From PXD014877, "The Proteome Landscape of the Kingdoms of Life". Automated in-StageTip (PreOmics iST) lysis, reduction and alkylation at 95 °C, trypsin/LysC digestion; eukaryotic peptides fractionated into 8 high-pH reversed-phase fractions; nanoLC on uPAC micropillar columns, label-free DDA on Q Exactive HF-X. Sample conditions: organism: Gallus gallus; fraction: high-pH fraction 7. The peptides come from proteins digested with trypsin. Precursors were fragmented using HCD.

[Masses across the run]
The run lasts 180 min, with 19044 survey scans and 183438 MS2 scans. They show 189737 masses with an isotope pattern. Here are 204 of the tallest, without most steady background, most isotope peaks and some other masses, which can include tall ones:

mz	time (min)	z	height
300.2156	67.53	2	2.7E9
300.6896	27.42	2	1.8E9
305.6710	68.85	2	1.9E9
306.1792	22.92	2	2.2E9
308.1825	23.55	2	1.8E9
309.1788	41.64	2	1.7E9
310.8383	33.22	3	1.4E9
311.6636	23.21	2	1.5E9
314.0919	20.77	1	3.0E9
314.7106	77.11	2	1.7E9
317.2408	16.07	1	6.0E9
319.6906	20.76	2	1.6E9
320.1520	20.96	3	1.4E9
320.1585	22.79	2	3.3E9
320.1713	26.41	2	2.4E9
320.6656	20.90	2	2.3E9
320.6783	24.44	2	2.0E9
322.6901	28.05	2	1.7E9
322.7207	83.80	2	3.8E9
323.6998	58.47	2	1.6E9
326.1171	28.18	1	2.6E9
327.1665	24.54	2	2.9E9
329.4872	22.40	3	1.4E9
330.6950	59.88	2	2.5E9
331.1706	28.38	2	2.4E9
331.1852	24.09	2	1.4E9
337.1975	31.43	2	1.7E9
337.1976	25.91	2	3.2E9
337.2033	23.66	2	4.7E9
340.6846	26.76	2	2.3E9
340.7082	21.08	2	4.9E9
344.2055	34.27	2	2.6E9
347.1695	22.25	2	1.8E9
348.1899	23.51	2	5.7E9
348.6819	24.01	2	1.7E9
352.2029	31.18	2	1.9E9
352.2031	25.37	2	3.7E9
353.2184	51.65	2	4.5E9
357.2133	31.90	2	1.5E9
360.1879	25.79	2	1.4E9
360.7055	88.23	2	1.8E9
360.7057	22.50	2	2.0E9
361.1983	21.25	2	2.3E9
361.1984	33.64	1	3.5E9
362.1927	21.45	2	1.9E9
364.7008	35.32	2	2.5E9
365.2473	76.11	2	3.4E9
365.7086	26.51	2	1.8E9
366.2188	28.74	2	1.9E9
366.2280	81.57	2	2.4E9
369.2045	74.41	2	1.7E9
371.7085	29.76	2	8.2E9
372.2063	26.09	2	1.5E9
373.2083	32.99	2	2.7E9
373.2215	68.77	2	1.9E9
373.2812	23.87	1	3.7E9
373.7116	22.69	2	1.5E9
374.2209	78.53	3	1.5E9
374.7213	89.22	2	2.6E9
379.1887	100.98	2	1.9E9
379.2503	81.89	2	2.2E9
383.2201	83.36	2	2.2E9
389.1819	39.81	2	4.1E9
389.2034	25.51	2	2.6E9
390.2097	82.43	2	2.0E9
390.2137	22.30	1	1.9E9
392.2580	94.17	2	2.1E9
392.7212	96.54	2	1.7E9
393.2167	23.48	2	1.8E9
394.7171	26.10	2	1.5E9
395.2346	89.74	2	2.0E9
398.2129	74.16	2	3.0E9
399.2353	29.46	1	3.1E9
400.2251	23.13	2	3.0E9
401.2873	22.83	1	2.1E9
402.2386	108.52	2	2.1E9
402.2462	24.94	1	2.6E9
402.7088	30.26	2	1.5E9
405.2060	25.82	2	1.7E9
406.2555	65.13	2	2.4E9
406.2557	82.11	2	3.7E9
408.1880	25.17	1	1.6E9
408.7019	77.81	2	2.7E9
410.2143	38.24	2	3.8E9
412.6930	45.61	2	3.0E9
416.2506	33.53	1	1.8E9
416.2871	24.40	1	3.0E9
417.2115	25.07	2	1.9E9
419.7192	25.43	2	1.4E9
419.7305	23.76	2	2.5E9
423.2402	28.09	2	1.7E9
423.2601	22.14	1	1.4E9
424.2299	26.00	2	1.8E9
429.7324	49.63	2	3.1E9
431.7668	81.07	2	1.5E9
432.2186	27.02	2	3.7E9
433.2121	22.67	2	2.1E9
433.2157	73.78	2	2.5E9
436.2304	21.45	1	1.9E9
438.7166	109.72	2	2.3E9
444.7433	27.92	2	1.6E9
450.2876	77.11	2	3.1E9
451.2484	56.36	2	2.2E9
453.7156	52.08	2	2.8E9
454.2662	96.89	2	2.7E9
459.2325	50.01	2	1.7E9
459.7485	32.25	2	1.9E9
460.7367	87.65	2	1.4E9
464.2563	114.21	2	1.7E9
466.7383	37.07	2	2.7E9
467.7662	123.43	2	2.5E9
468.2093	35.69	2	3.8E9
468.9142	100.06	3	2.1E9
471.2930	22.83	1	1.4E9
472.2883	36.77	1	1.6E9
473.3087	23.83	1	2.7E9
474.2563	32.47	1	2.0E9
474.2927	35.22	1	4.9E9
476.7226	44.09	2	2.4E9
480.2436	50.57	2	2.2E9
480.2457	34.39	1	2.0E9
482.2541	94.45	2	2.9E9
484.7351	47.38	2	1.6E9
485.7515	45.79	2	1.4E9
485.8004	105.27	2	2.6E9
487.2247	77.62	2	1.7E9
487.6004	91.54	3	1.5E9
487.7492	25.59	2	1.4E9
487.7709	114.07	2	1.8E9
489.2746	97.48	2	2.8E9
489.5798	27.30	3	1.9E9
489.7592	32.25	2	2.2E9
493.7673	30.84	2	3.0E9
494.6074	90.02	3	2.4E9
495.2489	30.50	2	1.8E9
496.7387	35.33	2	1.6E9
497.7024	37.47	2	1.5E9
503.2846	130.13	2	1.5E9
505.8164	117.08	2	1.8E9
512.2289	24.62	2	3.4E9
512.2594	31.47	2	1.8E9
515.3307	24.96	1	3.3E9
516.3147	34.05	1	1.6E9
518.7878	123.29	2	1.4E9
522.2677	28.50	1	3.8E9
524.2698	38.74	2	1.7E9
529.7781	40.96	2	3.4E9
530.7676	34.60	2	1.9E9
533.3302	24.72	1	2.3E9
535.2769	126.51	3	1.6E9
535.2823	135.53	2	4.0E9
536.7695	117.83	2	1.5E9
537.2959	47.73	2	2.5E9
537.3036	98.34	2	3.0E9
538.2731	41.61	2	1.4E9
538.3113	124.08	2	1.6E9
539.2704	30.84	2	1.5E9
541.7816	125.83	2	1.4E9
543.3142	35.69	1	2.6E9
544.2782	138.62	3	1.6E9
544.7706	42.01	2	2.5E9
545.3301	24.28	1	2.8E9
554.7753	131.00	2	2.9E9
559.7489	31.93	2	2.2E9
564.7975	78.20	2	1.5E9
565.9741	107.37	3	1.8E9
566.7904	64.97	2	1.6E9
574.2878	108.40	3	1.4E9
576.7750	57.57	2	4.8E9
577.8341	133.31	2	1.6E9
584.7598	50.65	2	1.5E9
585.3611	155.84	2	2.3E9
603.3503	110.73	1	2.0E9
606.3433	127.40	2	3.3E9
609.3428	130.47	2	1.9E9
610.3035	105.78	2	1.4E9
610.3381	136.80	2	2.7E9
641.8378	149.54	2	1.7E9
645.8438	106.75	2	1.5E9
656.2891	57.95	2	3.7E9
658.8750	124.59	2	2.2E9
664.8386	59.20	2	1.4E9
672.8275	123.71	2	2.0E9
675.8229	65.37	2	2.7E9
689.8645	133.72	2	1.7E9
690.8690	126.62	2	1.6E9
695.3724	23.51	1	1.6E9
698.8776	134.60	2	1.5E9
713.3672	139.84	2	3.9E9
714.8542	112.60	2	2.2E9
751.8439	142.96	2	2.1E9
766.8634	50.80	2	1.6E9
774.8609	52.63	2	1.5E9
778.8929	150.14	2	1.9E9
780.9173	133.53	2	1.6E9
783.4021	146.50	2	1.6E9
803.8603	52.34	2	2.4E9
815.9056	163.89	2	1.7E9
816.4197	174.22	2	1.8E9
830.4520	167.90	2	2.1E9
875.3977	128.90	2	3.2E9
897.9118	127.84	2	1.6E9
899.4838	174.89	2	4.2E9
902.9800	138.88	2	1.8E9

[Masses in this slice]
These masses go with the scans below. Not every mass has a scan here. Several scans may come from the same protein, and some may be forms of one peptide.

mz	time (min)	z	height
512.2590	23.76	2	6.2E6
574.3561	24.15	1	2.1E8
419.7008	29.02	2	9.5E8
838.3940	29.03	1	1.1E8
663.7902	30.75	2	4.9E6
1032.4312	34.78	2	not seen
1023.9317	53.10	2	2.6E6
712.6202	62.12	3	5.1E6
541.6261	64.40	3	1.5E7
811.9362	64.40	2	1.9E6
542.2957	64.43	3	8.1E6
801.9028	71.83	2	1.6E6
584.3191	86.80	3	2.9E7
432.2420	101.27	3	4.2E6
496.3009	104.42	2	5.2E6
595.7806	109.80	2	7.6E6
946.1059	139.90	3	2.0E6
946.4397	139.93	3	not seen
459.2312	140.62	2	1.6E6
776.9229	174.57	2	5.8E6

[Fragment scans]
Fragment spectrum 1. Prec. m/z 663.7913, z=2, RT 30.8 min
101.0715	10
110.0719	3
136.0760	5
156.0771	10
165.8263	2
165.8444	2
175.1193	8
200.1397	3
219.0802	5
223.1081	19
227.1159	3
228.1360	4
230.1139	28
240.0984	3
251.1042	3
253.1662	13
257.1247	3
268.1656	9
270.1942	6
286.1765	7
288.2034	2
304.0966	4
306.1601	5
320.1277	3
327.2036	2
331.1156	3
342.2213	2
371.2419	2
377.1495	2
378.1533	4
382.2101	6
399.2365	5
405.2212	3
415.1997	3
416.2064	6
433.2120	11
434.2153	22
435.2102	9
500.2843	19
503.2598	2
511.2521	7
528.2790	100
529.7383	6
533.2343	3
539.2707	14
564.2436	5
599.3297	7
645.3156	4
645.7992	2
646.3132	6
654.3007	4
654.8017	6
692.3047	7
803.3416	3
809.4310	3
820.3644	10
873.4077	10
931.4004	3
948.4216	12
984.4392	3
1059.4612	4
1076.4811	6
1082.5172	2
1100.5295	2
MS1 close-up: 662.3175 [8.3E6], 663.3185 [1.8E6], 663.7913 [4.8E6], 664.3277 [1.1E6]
Fragment annotation: 175.1193 = y1; 306.1601 = y2; 564.2436 = y4; 692.3047 = y5; 820.3644 = y6; 948.4216 = y7; 1076.4811 = y8; 251.1042 = b2; 803.3416 = y6-NH3; 931.4004 = y7-NH3; 1059.4612 = y8-NH3; 529.7383 = y8-H2O^2; 223.1081 = a2; 101.0715 = immonium Q; 136.0760 = immonium Y
Best match: SYQQQQEEMR (prob. 99%)
Probable co-eluting peptide: QVVQPTGDGGGGAGK/2 at m/z 664.33, with 228.1360 = b2; 327.2036 = b3; 503.2598 = y7; 873.4077 = y11; 1100.5295 = y13

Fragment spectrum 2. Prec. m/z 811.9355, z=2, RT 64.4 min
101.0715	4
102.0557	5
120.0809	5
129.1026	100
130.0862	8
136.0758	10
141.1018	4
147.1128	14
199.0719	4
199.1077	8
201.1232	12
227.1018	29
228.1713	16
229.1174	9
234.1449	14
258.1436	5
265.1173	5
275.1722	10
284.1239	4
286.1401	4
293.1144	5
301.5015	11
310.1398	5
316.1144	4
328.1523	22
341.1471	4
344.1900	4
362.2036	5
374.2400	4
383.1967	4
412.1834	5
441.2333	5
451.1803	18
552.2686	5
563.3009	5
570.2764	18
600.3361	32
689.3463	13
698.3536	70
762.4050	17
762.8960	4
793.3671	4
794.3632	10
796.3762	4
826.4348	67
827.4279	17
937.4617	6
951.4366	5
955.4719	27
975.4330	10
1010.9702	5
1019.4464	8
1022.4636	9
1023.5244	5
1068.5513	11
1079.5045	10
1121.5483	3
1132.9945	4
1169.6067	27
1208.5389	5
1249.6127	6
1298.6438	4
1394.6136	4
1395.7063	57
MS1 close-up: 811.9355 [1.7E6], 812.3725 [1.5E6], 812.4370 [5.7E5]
Fragment annotation: 147.1128 = y1; 275.1722 = y2; 374.2400 = y3; 600.3361 = y5; 826.4348 = y7; 955.4719 = y8; 1068.5513 = y9; 1169.6067 = y10; 1298.6438 = y11; 1395.7063 = y12; 698.3536 = y12^2; 762.4050 = y13^2; 228.1713 = b2; 1023.5244 = b9; 1249.6127 = b11; 129.1026 = y1-H2O; 130.0862 = y1-NH3; 258.1436 = y2-NH3; 937.4617 = y8-H2O; 689.3463 = y12-H2O^2; 199.1077 = int(PE-CO); 201.1232 = int(EV-CO); 227.1018 = int(PE); 229.1174 = int(EV); 310.1398 = int(PET-H2O); 328.1523 = int(PET); 441.2333 = int(PETI); 552.2686 = int(PEPEV); 570.2764 = int(PETIE); 101.0715 = immonium Q; 102.0557 = immonium E
Best match: VKPETIEPEPEVQK (prob. 99%)

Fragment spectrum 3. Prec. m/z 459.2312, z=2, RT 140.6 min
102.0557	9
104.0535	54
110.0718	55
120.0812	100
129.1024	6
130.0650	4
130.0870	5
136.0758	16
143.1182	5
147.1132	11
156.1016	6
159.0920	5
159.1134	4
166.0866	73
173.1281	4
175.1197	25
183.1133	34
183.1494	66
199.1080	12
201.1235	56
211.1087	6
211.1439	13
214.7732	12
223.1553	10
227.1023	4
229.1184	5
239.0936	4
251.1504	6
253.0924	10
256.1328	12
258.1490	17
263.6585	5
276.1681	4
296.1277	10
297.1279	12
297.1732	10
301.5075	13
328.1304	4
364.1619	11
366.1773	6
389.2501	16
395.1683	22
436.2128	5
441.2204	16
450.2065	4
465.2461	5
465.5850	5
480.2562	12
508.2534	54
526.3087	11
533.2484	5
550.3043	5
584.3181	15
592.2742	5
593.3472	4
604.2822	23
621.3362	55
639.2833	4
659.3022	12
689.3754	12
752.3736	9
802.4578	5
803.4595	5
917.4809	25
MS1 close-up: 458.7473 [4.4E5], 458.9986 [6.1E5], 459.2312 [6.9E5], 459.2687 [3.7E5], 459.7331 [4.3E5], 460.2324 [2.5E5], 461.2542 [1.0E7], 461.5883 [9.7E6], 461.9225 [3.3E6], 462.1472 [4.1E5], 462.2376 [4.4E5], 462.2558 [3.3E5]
Fragment annotation: 166.0866 = y1; 297.1279 = y2; 395.1683 = b4; 508.2534 = b5; 621.3362 = b6; 752.3736 = b7; 480.2562 = a5; 201.1235 = int(DL-CO); 229.1184 = int(DL); 253.0924 = int(HD); 366.1773 = int(HDL); 104.0535 = immonium M; 110.0718 = immonium H; 120.0812 = immonium F
Best match: AAHDLLMF (prob. 90%)

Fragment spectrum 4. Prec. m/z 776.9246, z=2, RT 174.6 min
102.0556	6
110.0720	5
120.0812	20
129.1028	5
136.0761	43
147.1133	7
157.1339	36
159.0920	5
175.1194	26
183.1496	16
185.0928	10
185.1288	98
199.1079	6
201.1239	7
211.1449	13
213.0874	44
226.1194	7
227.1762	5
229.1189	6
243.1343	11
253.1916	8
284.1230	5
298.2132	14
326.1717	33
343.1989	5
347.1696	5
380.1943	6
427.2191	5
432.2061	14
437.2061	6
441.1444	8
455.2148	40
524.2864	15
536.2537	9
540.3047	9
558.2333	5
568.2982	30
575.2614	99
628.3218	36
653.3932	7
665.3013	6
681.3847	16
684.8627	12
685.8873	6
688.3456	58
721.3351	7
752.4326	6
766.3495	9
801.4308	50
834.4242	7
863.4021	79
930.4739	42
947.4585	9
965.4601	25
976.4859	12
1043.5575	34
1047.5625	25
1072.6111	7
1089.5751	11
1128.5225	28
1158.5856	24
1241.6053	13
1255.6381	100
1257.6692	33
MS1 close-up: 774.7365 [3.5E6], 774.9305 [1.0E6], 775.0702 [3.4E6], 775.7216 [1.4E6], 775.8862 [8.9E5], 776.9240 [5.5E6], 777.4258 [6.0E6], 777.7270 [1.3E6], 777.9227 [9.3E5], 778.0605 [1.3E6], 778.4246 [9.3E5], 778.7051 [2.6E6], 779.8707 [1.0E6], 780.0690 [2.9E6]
Fragment annotation: 175.1194 = y1; 347.1696 = y3; 575.2614 = y5; 688.3456 = y6; 801.4308 = y7; 930.4739 = y8; 1043.5575 = y9; 1158.5856 = y10; 1255.6381 = y11; 628.3218 = y11^2; 684.8627 = y12^2; 185.1288 = b2; 298.2132 = b3; 558.2333 = y5-NH3; 157.1339 = a2; 183.1496 = int(LP-CO); 185.0928 = int(PD-CO); 201.1239 = int(DL-CO); 211.1449 = int(LP); 213.0874 = int(PD); 227.1762 = int(LL); 229.1189 = int(DL); 243.1343 = int(LE); 326.1717 = int(LPD); 455.2148 = int(PDLE); 568.2982 = int(PDLEI); 681.3847 = int(PDLEIL); 102.0556 = immonium E
Best match: ALLPDLEILPMGDR (prob. 99%)

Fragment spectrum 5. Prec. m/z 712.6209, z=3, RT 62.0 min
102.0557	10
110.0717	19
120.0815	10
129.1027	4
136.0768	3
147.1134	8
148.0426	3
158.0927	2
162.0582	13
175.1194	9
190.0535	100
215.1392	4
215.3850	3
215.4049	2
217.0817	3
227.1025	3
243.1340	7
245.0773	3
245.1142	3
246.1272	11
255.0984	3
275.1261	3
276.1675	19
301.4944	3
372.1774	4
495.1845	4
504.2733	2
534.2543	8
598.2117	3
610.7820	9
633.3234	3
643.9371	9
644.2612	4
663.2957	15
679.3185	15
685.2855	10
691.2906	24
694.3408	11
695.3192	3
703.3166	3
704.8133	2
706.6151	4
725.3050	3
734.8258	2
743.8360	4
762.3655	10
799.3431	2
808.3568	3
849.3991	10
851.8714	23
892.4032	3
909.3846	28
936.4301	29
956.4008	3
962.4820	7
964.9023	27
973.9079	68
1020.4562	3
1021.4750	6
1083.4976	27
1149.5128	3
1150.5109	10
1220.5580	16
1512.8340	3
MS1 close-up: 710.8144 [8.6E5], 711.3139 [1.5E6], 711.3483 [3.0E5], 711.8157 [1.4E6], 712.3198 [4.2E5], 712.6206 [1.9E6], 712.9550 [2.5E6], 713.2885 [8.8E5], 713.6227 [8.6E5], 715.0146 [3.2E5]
Fragment annotation: 175.1194 = y1; 276.1675 = y2; 534.2543 = y4; 663.2957 = y5; 762.3655 = y6; 849.3991 = y7; 936.4301 = y8; 1083.4976 = y9; 1220.5580 = y10; 610.7820 = y10^2; 679.3185 = y11^2; 743.8360 = y12^2; 808.3568 = y13^2; 851.8714 = y14^2; 909.3846 = y15^2; 973.9079 = y16^2; 190.0535 = b1; 158.0927 = y1-NH3; 734.8258 = y12-H2O^2; 799.3431 = y13-H2O^2; 964.9023 = y16-H2O^2; 255.0984 = b2-CH4SO; 162.0582 = a1; 691.2906 = precursor-CH4SO^3; 706.6151 = precursor-H2O^3; 217.0817 = int(SE); 245.0773 = int(ED); 275.1261 = int(HH); 102.0557 = immonium E; 110.0717 = immonium H; 120.0815 = immonium F
Best match: [Acetyl]-M[Oxidation]EDSEEHHFSSVEEETR (prob. 99%)

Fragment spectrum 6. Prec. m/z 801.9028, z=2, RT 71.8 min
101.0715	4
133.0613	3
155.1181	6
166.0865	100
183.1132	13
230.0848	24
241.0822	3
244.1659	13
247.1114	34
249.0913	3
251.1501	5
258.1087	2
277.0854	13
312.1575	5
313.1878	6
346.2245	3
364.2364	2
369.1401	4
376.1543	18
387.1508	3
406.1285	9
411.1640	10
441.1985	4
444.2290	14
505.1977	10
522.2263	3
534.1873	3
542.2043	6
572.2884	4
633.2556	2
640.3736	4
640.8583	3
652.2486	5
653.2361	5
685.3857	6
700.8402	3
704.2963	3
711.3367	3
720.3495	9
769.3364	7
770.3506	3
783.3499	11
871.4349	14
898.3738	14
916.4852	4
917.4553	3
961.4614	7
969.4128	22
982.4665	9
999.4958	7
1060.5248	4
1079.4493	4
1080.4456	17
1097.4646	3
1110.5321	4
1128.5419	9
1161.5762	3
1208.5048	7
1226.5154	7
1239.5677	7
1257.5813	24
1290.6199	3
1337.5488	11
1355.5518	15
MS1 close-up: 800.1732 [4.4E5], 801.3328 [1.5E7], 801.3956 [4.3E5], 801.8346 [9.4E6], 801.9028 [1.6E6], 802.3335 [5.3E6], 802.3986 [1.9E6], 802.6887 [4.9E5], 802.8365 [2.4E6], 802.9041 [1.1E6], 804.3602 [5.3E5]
Fragment annotation: 961.4614 = y8; 1060.5248 = y9; 1161.5762 = y10; 1290.6199 = y11; 313.1878 = b3; 572.2884 = y10-H2O^2; 700.8402 = y12-H2O^2; 101.0715 = immonium Q
Best match: IAQETVDETEIAQR (prob. 90%)

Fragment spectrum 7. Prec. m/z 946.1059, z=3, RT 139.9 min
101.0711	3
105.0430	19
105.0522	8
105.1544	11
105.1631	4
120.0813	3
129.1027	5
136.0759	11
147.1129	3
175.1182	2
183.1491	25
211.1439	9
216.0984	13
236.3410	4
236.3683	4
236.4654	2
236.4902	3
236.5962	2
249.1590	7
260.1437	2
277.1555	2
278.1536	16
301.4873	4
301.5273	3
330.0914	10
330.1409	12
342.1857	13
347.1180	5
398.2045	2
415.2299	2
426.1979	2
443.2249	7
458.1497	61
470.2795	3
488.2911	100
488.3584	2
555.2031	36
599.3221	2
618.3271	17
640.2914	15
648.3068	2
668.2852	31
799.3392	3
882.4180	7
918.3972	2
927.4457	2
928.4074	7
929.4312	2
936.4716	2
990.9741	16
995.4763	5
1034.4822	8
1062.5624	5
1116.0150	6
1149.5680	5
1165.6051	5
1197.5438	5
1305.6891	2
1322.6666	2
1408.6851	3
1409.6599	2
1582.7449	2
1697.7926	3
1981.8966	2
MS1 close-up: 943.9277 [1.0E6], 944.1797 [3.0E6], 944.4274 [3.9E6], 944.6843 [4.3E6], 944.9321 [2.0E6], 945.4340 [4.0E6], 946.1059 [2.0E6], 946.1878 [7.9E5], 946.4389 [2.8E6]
Fragment annotation: 147.1129 = y1; 648.3068 = y5; 882.4180 = y7; 995.4763 = y8; 1165.6051 = y10; 1408.6851 = y12; 1582.7449 = y14; 1697.7926 = y15; 990.9741 = y18^2; 1034.4822 = y19^2; 1116.0150 = y20^2; 1197.5438 = y21^2; 216.0984 = b2; 330.1409 = b3; 443.2249 = b4; 129.1027 = y1-H2O; 426.1979 = b4-NH3; 415.2299 = a4; 120.0813 = immonium F; 136.0759 = immonium Y
Best match: TNNLYYSPSVDSSNEGLLSFHNYSK (prob. 99%)

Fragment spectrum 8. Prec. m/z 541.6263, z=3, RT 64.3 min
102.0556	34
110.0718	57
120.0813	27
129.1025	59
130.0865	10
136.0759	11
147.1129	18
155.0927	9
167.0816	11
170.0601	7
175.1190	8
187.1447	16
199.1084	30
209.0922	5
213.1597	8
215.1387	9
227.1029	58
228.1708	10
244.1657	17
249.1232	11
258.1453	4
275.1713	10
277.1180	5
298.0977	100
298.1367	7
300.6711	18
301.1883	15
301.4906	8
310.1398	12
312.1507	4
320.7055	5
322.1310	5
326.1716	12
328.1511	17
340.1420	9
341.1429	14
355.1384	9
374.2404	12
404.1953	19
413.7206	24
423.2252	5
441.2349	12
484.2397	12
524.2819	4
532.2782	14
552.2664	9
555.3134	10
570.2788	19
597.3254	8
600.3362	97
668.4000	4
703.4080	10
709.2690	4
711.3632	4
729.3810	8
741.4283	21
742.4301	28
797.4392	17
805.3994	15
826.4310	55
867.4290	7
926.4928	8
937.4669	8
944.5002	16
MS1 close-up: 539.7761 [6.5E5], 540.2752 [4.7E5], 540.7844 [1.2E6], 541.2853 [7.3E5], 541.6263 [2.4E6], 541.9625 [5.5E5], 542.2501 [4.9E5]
Same neutral mass as scan 2, at another charge and at about the same time. Recurring here: scan 2's b2, y1, y2, y3, y5 and y7.
Fragment annotation: 147.1129 = y1; 275.1713 = y2; 374.2404 = y3; 600.3362 = y5; 300.6711 = y5^2; 729.3810 = y6; 826.4310 = y7; 413.7206 = y7^2; 228.1708 = b2; 555.3134 = b5; 668.4000 = b6; 797.4392 = b7; 129.1025 = y1-H2O; 130.0865 = y1-NH3; 258.1453 = y2-NH3; 711.3632 = y6-H2O; 937.4669 = y8-H2O; 310.1398 = int(PET-H2O); 326.1716 = int(PEV); 328.1511 = int(PET); 441.2349 = int(PETI); 552.2664 = int(PEPEV); 570.2788 = int(PETIE); 102.0556 = immonium E
Best match: VKPETIEPEPEVQK (prob. 99%)

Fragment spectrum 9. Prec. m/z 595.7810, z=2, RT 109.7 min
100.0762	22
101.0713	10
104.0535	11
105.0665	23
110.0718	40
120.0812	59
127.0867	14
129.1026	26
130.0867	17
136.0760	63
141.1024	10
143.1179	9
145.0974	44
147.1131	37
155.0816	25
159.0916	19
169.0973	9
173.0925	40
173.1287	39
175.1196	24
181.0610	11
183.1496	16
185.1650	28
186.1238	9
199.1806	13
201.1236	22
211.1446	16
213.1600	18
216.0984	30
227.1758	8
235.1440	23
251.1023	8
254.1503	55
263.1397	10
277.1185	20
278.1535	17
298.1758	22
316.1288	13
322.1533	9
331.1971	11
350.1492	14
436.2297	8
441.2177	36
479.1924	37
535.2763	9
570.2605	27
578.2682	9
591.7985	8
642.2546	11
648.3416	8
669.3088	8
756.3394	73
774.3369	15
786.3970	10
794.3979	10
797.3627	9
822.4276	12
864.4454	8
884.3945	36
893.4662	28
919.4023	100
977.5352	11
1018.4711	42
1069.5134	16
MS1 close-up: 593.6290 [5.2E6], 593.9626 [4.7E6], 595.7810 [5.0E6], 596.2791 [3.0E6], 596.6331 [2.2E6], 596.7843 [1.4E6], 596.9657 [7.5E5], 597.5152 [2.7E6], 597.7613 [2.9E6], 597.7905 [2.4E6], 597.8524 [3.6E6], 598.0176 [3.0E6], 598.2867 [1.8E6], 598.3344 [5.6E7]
Fragment annotation: 147.1131 = y1; 278.1535 = y2; 441.2177 = y3; 570.2605 = y4; 756.3394 = y5; 919.4023 = y6; 1018.4711 = y7; 173.0925 = b2; 129.1026 = y1-H2O; 130.0867 = y1-NH3; 277.1185 = y4-NH3^2; 155.0816 = b2-H2O; 254.1503 = b3-H2O; 145.0974 = a2; 173.1287 = int(TV-CO); 201.1236 = int(TV); 235.1440 = int(VY-CO); 263.1397 = int(VY); 316.1288 = int(WE); 322.1533 = int(YW-CO); 350.1492 = int(YW); 479.1924 = int(YWE); 642.2546 = int(YWEY); 104.0535 = immonium M; 136.0760 = immonium Y; 159.0916 = immonium W
Best match: ATVYWEYMK (prob. 99%)

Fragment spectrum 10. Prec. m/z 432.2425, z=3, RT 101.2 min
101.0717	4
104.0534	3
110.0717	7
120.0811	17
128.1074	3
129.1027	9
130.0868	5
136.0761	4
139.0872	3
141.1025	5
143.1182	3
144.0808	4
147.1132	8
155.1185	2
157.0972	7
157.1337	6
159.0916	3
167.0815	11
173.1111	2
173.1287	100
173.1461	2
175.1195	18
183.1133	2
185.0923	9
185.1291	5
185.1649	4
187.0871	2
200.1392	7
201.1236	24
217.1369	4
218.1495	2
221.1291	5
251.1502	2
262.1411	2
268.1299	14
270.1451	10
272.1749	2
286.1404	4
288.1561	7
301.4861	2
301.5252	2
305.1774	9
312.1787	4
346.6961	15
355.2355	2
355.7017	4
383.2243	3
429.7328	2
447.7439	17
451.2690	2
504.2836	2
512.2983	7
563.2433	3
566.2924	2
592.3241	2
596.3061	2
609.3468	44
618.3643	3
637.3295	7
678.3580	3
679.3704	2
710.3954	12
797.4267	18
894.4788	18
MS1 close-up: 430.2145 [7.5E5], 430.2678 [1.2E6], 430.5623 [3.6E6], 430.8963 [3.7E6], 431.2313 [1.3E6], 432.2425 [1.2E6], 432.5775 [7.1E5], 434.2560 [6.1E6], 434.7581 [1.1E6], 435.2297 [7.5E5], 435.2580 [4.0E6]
Fragment annotation: 175.1195 = y1; 312.1787 = y2; 512.2983 = y4; 609.3468 = y5; 305.1774 = y5^2; 710.3954 = y6; 355.7017 = y6^2; 797.4267 = y7; 894.4788 = y8; 447.7439 = y8^2; 504.2836 = y9^2; 201.1236 = b2; 288.1561 = b3; 592.3241 = y5-NH3; 346.6961 = y6-H2O^2; 183.1133 = b2-H2O; 270.1451 = b3-H2O; 173.1287 = a2; 157.0972 = int(PS-CO); 167.0815 = int(PS-H2O); 185.0923 = int(PS); 251.1502 = int(LH); 268.1299 = int(PST-H2O); 286.1404 = int(PST); 110.0717 = immonium H
Best match: SLSLPSTPSLHR (prob. 99%)

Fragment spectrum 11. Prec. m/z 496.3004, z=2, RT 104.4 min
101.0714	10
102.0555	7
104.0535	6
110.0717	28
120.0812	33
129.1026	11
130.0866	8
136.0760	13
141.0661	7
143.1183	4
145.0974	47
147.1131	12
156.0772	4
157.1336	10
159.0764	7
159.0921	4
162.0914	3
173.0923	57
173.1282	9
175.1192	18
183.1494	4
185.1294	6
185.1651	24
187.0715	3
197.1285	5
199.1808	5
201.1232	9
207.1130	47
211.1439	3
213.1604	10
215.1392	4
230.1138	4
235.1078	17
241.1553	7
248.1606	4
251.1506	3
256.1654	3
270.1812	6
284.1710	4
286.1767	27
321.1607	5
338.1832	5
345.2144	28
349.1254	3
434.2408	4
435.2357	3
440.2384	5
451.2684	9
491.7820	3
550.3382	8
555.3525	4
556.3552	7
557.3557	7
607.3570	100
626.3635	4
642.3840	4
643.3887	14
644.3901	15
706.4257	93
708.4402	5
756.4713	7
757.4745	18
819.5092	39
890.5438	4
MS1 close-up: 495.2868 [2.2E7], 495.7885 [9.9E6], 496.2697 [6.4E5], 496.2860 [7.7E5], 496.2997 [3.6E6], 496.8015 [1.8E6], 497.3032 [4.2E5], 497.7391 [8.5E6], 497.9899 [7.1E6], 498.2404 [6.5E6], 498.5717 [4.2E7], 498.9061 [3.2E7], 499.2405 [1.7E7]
Fragment annotation: 175.1192 = y1; 338.1832 = y2; 451.2684 = y3; 550.3382 = y4; 607.3570 = y5; 706.4257 = y6; 819.5092 = y7; 890.5438 = y8; 173.0923 = b2; 286.1767 = b3; 434.2408 = y3-NH3; 145.0974 = a2; 157.1336 = int(AI-CO); 185.1294 = int(AI); 185.1651 = int(IV-CO); 213.1604 = int(IV); 256.1654 = int(VGV); 270.1812 = int(IVG); 136.0760 = immonium Y
Best match: TAIVGVIYR (prob. 99%)

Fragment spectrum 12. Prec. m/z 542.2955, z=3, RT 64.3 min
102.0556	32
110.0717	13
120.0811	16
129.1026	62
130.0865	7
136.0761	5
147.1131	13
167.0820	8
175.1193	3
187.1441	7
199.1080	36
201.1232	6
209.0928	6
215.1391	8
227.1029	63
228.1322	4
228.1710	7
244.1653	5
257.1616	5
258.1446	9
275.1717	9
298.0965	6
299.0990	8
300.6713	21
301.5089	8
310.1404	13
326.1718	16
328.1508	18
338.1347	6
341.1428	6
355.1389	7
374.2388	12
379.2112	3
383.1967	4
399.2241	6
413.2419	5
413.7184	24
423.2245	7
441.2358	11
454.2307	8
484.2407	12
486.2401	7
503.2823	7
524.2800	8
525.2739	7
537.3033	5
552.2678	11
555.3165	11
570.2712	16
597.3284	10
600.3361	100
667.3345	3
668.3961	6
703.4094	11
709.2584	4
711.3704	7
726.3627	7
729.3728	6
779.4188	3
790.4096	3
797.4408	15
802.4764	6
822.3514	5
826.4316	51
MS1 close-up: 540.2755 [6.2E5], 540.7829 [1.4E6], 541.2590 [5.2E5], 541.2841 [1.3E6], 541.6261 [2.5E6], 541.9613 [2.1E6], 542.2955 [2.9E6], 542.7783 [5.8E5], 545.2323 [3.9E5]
Fragment annotation: 147.1131 = y1; 275.1717 = y2; 374.2388 = y3; 503.2823 = y4; 600.3361 = y5; 300.6713 = y5^2; 729.3728 = y6; 826.4316 = y7; 413.7184 = y7^2; 228.1710 = b2; 555.3165 = b5; 668.3961 = b6; 797.4408 = b7; 399.2241 = b7^2; 129.1026 = y1-H2O; 130.0865 = y1-NH3; 257.1616 = y2-H2O; 258.1446 = y2-NH3; 711.3704 = y6-H2O; 537.3033 = b5-H2O; 310.1404 = int(PET-H2O); 326.1718 = int(PEV); 328.1508 = int(PET); 441.2358 = int(PETI); 454.2307 = int(PEVQ); 552.2678 = int(PEPEV); 667.3345 = int(PETIEP); 102.0556 = immonium E
Best match: VKPETIEPEPEVQK via the M+2 peak (prob. 99%)

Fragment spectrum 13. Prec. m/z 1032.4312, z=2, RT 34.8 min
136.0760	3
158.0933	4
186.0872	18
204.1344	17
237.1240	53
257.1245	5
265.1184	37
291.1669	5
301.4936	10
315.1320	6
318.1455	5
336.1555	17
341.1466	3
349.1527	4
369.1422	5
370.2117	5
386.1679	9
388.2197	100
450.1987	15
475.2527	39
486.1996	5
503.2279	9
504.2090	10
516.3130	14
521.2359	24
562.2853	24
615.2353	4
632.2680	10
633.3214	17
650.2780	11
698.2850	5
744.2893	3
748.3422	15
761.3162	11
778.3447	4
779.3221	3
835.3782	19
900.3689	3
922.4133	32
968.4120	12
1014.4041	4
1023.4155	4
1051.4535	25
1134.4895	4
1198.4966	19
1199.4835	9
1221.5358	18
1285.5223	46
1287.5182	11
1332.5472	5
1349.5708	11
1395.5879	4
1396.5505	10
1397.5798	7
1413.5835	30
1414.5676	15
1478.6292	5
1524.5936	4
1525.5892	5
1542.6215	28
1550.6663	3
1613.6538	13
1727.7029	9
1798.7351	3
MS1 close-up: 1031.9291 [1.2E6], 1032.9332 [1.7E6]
Fragment annotation: 204.1344 = y2; 291.1669 = y3; 388.2197 = y4; 475.2527 = y5; 562.2853 = y6; 633.3214 = y7; 748.3422 = y8; 835.3782 = y9; 922.4133 = y10; 1051.4535 = y11; 1198.4966 = y12; 1285.5223 = y13; 1413.5835 = y14; 1542.6215 = y15; 1613.6538 = y16; 1727.7029 = y17; 1798.7351 = y18; 265.1184 = b2; 336.1555 = b3; 450.1987 = b4; 521.2359 = b5; 650.2780 = b6; 778.3447 = b7; 370.2117 = y4-H2O; 1134.4895 = y12-CH4SO; 1396.5505 = y14-NH3; 698.2850 = y14-H2O^2; 1478.6292 = y15-CH4SO; 1525.5892 = y15-NH3; 318.1455 = b3-H2O; 503.2279 = b5-H2O; 504.2090 = b5-NH3; 632.2680 = b6-H2O; 761.3162 = b7-NH3; 237.1240 = a2; 1023.4155 = precursor-NH3^2; 158.0933 = int(AN-CO); 186.0872 = int(AN); 257.1245 = int(ANA); 315.1320 = int(NAE); 349.1527 = int(YAN); 386.1679 = int(ANAE); 136.0760 = immonium Y
Best match: TYANAEQSM[Oxidation]ESSDASSPSGK via the M+1 peak (prob. 99%)

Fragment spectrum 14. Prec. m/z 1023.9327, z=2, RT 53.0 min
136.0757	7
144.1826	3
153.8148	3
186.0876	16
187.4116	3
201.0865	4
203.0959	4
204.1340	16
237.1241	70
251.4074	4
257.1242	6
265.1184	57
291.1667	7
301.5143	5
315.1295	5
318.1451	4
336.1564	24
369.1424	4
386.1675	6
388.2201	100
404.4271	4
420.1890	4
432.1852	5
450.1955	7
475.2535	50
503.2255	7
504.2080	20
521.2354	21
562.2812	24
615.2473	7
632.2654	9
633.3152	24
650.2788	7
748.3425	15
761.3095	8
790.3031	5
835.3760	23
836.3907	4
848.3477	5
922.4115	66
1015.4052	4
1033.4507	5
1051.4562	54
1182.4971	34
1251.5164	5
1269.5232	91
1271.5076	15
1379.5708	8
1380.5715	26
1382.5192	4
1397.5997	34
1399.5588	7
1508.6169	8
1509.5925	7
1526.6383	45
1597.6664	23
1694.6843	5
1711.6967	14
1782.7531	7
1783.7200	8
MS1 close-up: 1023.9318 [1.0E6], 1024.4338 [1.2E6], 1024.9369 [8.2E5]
Fragment annotation: 204.1340 = y2; 291.1667 = y3; 388.2201 = y4; 475.2535 = y5; 562.2812 = y6; 633.3152 = y7; 748.3425 = y8; 835.3760 = y9; 922.4115 = y10; 1051.4562 = y11; 1182.4971 = y12; 1269.5232 = y13; 1397.5997 = y14; 1526.6383 = y15; 1597.6664 = y16; 1711.6967 = y17; 1782.7531 = y18; 265.1184 = b2; 336.1564 = b3; 450.1955 = b4; 521.2354 = b5; 650.2788 = b6; 1033.4507 = y11-H2O; 1251.5164 = y13-H2O; 1379.5708 = y14-H2O; 1380.5715 = y14-NH3; 1508.6169 = y15-H2O; 1509.5925 = y15-NH3; 1694.6843 = y17-NH3; 318.1451 = b3-H2O; 432.1852 = b4-H2O; 503.2255 = b5-H2O; 504.2080 = b5-NH3; 632.2654 = b6-H2O; 761.3095 = b7-NH3; 848.3477 = b8-NH3; 237.1241 = a2; 1015.4052 = precursor-NH3^2; 186.0876 = int(AN); 201.0865 = int(AE); 257.1242 = int(ANA); 315.1295 = int(NAE); 386.1675 = int(ANAE); 420.1890 = int(YANA); 136.0757 = immonium Y
Best match: TYANAEQSMESSDASSPSGK (prob. 99%)

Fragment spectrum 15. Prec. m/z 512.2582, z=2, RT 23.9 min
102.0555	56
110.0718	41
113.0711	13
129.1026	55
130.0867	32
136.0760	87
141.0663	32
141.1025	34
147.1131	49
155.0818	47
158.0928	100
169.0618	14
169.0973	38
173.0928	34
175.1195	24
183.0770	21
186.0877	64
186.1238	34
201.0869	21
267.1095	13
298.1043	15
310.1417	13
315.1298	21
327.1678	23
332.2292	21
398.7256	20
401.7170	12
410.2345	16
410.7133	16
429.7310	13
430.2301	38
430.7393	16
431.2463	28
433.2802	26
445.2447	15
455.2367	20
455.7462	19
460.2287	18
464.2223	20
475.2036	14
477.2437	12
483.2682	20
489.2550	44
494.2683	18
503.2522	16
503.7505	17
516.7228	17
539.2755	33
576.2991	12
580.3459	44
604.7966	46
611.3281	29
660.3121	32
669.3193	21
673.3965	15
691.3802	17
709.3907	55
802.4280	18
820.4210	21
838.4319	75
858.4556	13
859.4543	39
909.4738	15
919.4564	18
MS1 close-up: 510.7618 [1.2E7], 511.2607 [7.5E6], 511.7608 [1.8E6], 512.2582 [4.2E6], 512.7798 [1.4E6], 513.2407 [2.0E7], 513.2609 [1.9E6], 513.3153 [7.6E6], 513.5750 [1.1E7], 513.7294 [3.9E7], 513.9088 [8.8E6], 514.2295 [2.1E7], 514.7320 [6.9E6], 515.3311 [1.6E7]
Fragment annotation: 147.1131 = y1; 332.2292 = y2; 433.2802 = y3; 580.3459 = y4; 709.3907 = y5; 838.4319 = y6; 909.4738 = y7; 455.2367 = y7^2; 186.0877 = b2; 315.1298 = b3; 129.1026 = y1-H2O; 130.0867 = y1-NH3; 691.3802 = y5-H2O; 820.4210 = y6-H2O; 410.7133 = y6-H2O^2; 169.0618 = b2-NH3; 298.1043 = b3-NH3; 158.0928 = a2; 503.2522 = precursor-H2O^2; 503.7505 = precursor-NH3^2; 102.0555 = immonium E
Best match: NAEEFTK[Carbamidomethyl]K (prob. 90%)

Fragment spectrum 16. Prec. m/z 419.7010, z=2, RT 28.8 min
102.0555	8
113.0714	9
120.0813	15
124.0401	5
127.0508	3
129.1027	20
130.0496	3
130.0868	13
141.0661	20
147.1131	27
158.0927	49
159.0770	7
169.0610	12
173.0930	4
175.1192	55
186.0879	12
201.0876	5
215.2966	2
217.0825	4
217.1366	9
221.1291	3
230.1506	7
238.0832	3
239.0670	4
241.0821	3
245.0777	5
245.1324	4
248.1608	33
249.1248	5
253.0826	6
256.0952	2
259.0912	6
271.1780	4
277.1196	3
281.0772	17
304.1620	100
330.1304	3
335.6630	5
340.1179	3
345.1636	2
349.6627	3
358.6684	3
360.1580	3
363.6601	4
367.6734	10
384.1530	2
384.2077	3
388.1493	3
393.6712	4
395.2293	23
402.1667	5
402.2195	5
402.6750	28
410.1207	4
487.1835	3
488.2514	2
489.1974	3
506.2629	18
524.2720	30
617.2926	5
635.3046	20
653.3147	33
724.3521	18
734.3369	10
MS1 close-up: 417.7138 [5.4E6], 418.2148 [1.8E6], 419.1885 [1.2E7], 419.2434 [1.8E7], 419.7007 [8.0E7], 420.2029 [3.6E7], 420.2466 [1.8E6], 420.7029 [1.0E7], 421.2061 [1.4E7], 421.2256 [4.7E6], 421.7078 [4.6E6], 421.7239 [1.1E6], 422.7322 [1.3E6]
Compared with scan 15, this peptide measures about 185.11 Da lighter. The peaks in common include that scan's b2 and y1. Shifted by that mass: that scan's y3 to 248.1608 (y2 here), y4 to 395.2293 (y3 here), y5 to 524.2720 (y4 here), y6 to 653.3147 (y5 here), y7 to 724.3521 (y6 here).
Fragment annotation: 147.1131 = y1; 248.1608 = y2; 395.2293 = y3; 524.2720 = y4; 653.3147 = y5; 724.3521 = y6; 186.0879 = b2; 129.1027 = y1-H2O; 130.0868 = y1-NH3; 230.1506 = y2-H2O; 506.2629 = y4-H2O; 635.3046 = y5-H2O; 169.0610 = b2-NH3; 158.0927 = a2; 173.0930 = int(AE-CO); 201.0876 = int(AE); 221.1291 = int(FT-CO); 241.0821 = int(EE-H2O); 249.1248 = int(FT); 259.0912 = int(EE); 277.1196 = int(EF); 330.1304 = int(AEE); 102.0555 = immonium E; 120.0813 = immonium F
Best match: NAEEFTK (prob. 99%)

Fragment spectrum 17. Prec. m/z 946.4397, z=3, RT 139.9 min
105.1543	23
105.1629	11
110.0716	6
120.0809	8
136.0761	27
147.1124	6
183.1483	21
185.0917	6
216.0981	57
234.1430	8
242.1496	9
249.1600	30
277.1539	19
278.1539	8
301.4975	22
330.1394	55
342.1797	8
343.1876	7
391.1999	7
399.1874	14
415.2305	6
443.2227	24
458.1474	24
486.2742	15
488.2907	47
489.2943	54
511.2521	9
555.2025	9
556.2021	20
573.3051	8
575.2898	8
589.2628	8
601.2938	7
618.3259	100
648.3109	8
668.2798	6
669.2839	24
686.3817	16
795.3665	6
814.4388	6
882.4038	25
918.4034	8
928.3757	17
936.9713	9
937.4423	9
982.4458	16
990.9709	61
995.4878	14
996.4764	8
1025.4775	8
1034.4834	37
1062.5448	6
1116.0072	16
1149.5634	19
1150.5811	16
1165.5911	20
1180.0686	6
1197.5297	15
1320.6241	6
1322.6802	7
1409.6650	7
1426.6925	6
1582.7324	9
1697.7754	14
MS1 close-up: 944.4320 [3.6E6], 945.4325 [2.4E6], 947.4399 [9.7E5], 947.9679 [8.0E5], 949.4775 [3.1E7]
Fragment annotation: 147.1124 = y1; 234.1430 = y2; 511.2521 = y4; 648.3109 = y5; 795.3665 = y6; 882.4038 = y7; 995.4878 = y8; 1165.5911 = y10; 1582.7324 = y14; 1697.7754 = y15; 990.9709 = y18^2; 1034.4834 = y19^2; 1116.0072 = y20^2; 1197.5297 = y21^2; 216.0981 = b2; 330.1394 = b3; 443.2227 = b4; 982.4458 = y18-NH3^2; 1025.4775 = y19-H2O^2; 589.2628 = b5-NH3; 415.2305 = a4; 185.0917 = int(SP); 249.1600 = int(LY-CO); 277.1539 = int(LY); 399.1874 = int(PSVD); 110.0716 = immonium H; 120.0809 = immonium F; 136.0761 = immonium Y
Best match: TNNLYYSPSVDSSNEGLLSFHNYSK via the M+1 peak (prob. 99%)

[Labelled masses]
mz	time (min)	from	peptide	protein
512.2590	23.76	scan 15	NAEEFTK[Carbamidomethyl]K	UBE2L3 (or a close relative)
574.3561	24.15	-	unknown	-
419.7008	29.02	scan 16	NAEEFTK	UBE2L3 (or a close relative)
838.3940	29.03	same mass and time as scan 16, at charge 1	NAEEFTK	UBE2L3 (or a close relative)
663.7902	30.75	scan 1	SYQQQQEEMR	BEND5
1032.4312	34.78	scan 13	TYANAEQSM[Oxidation]ESSDASSPSGK via the M+1 peak	ABCC1
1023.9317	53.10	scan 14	TYANAEQSMESSDASSPSGK	ABCC1
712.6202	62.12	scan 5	[Acetyl]-M[Oxidation]EDSEEHHFSSVEEETR	NDE1
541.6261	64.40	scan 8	VKPETIEPEPEVQK	BEND5
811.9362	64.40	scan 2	VKPETIEPEPEVQK	BEND5
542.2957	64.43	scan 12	VKPETIEPEPEVQK via the M+2 peak	BEND5
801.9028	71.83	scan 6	IAQETVDETEIAQR	BEND5
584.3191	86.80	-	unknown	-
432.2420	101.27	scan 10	SLSLPSTPSLHR	NDE1
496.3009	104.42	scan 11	TAIVGVIYR	ABCC1
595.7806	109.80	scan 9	ATVYWEYMK	ABCC1
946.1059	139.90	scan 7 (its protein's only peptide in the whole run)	TNNLYYSPSVDSSNEGLLSFHNYSK	ZNF518A (rests on one peptide)
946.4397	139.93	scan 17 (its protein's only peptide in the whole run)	TNNLYYSPSVDSSNEGLLSFHNYSK via the M+1 peak	ZNF518A (rests on one peptide)
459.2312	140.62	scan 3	AAHDLLMF	ABCC1
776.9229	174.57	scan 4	ALLPDLEILPMGDR	ABCC1

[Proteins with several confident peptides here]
- Scans 1, 2, 6, 8 and 12: 3 peptides of BEN domain-containing protein 5 (BEND5, A0A3Q3AUN0). These scans cover residues 325-334, 393-406 and 512-525 of its 558 residues.
- Scans 3, 4, 9, 11, 13 and 14: 5 peptides of Multidrug resistance-associated protein 1 (ABCC1, Q5F364). These scans cover residues 332-339, 396-404, 742-755, 865-884 and 954-962 of its 1525 residues.
- Scans 5 and 10: 2 peptides of Nuclear distribution protein nudE homolog 1 (NDE1, Q5ZMC9). These scans cover residues 1-17 and 210-221 of its 342 residues.
- Scans 15 and 16: 2 peptides of Ubiquitin-conjugating enzyme E2 L3 (UBE2L3, P68036, Homo sapiens). These scans cover residues 139-146 of its 154 residues. Each could also come from a close relative.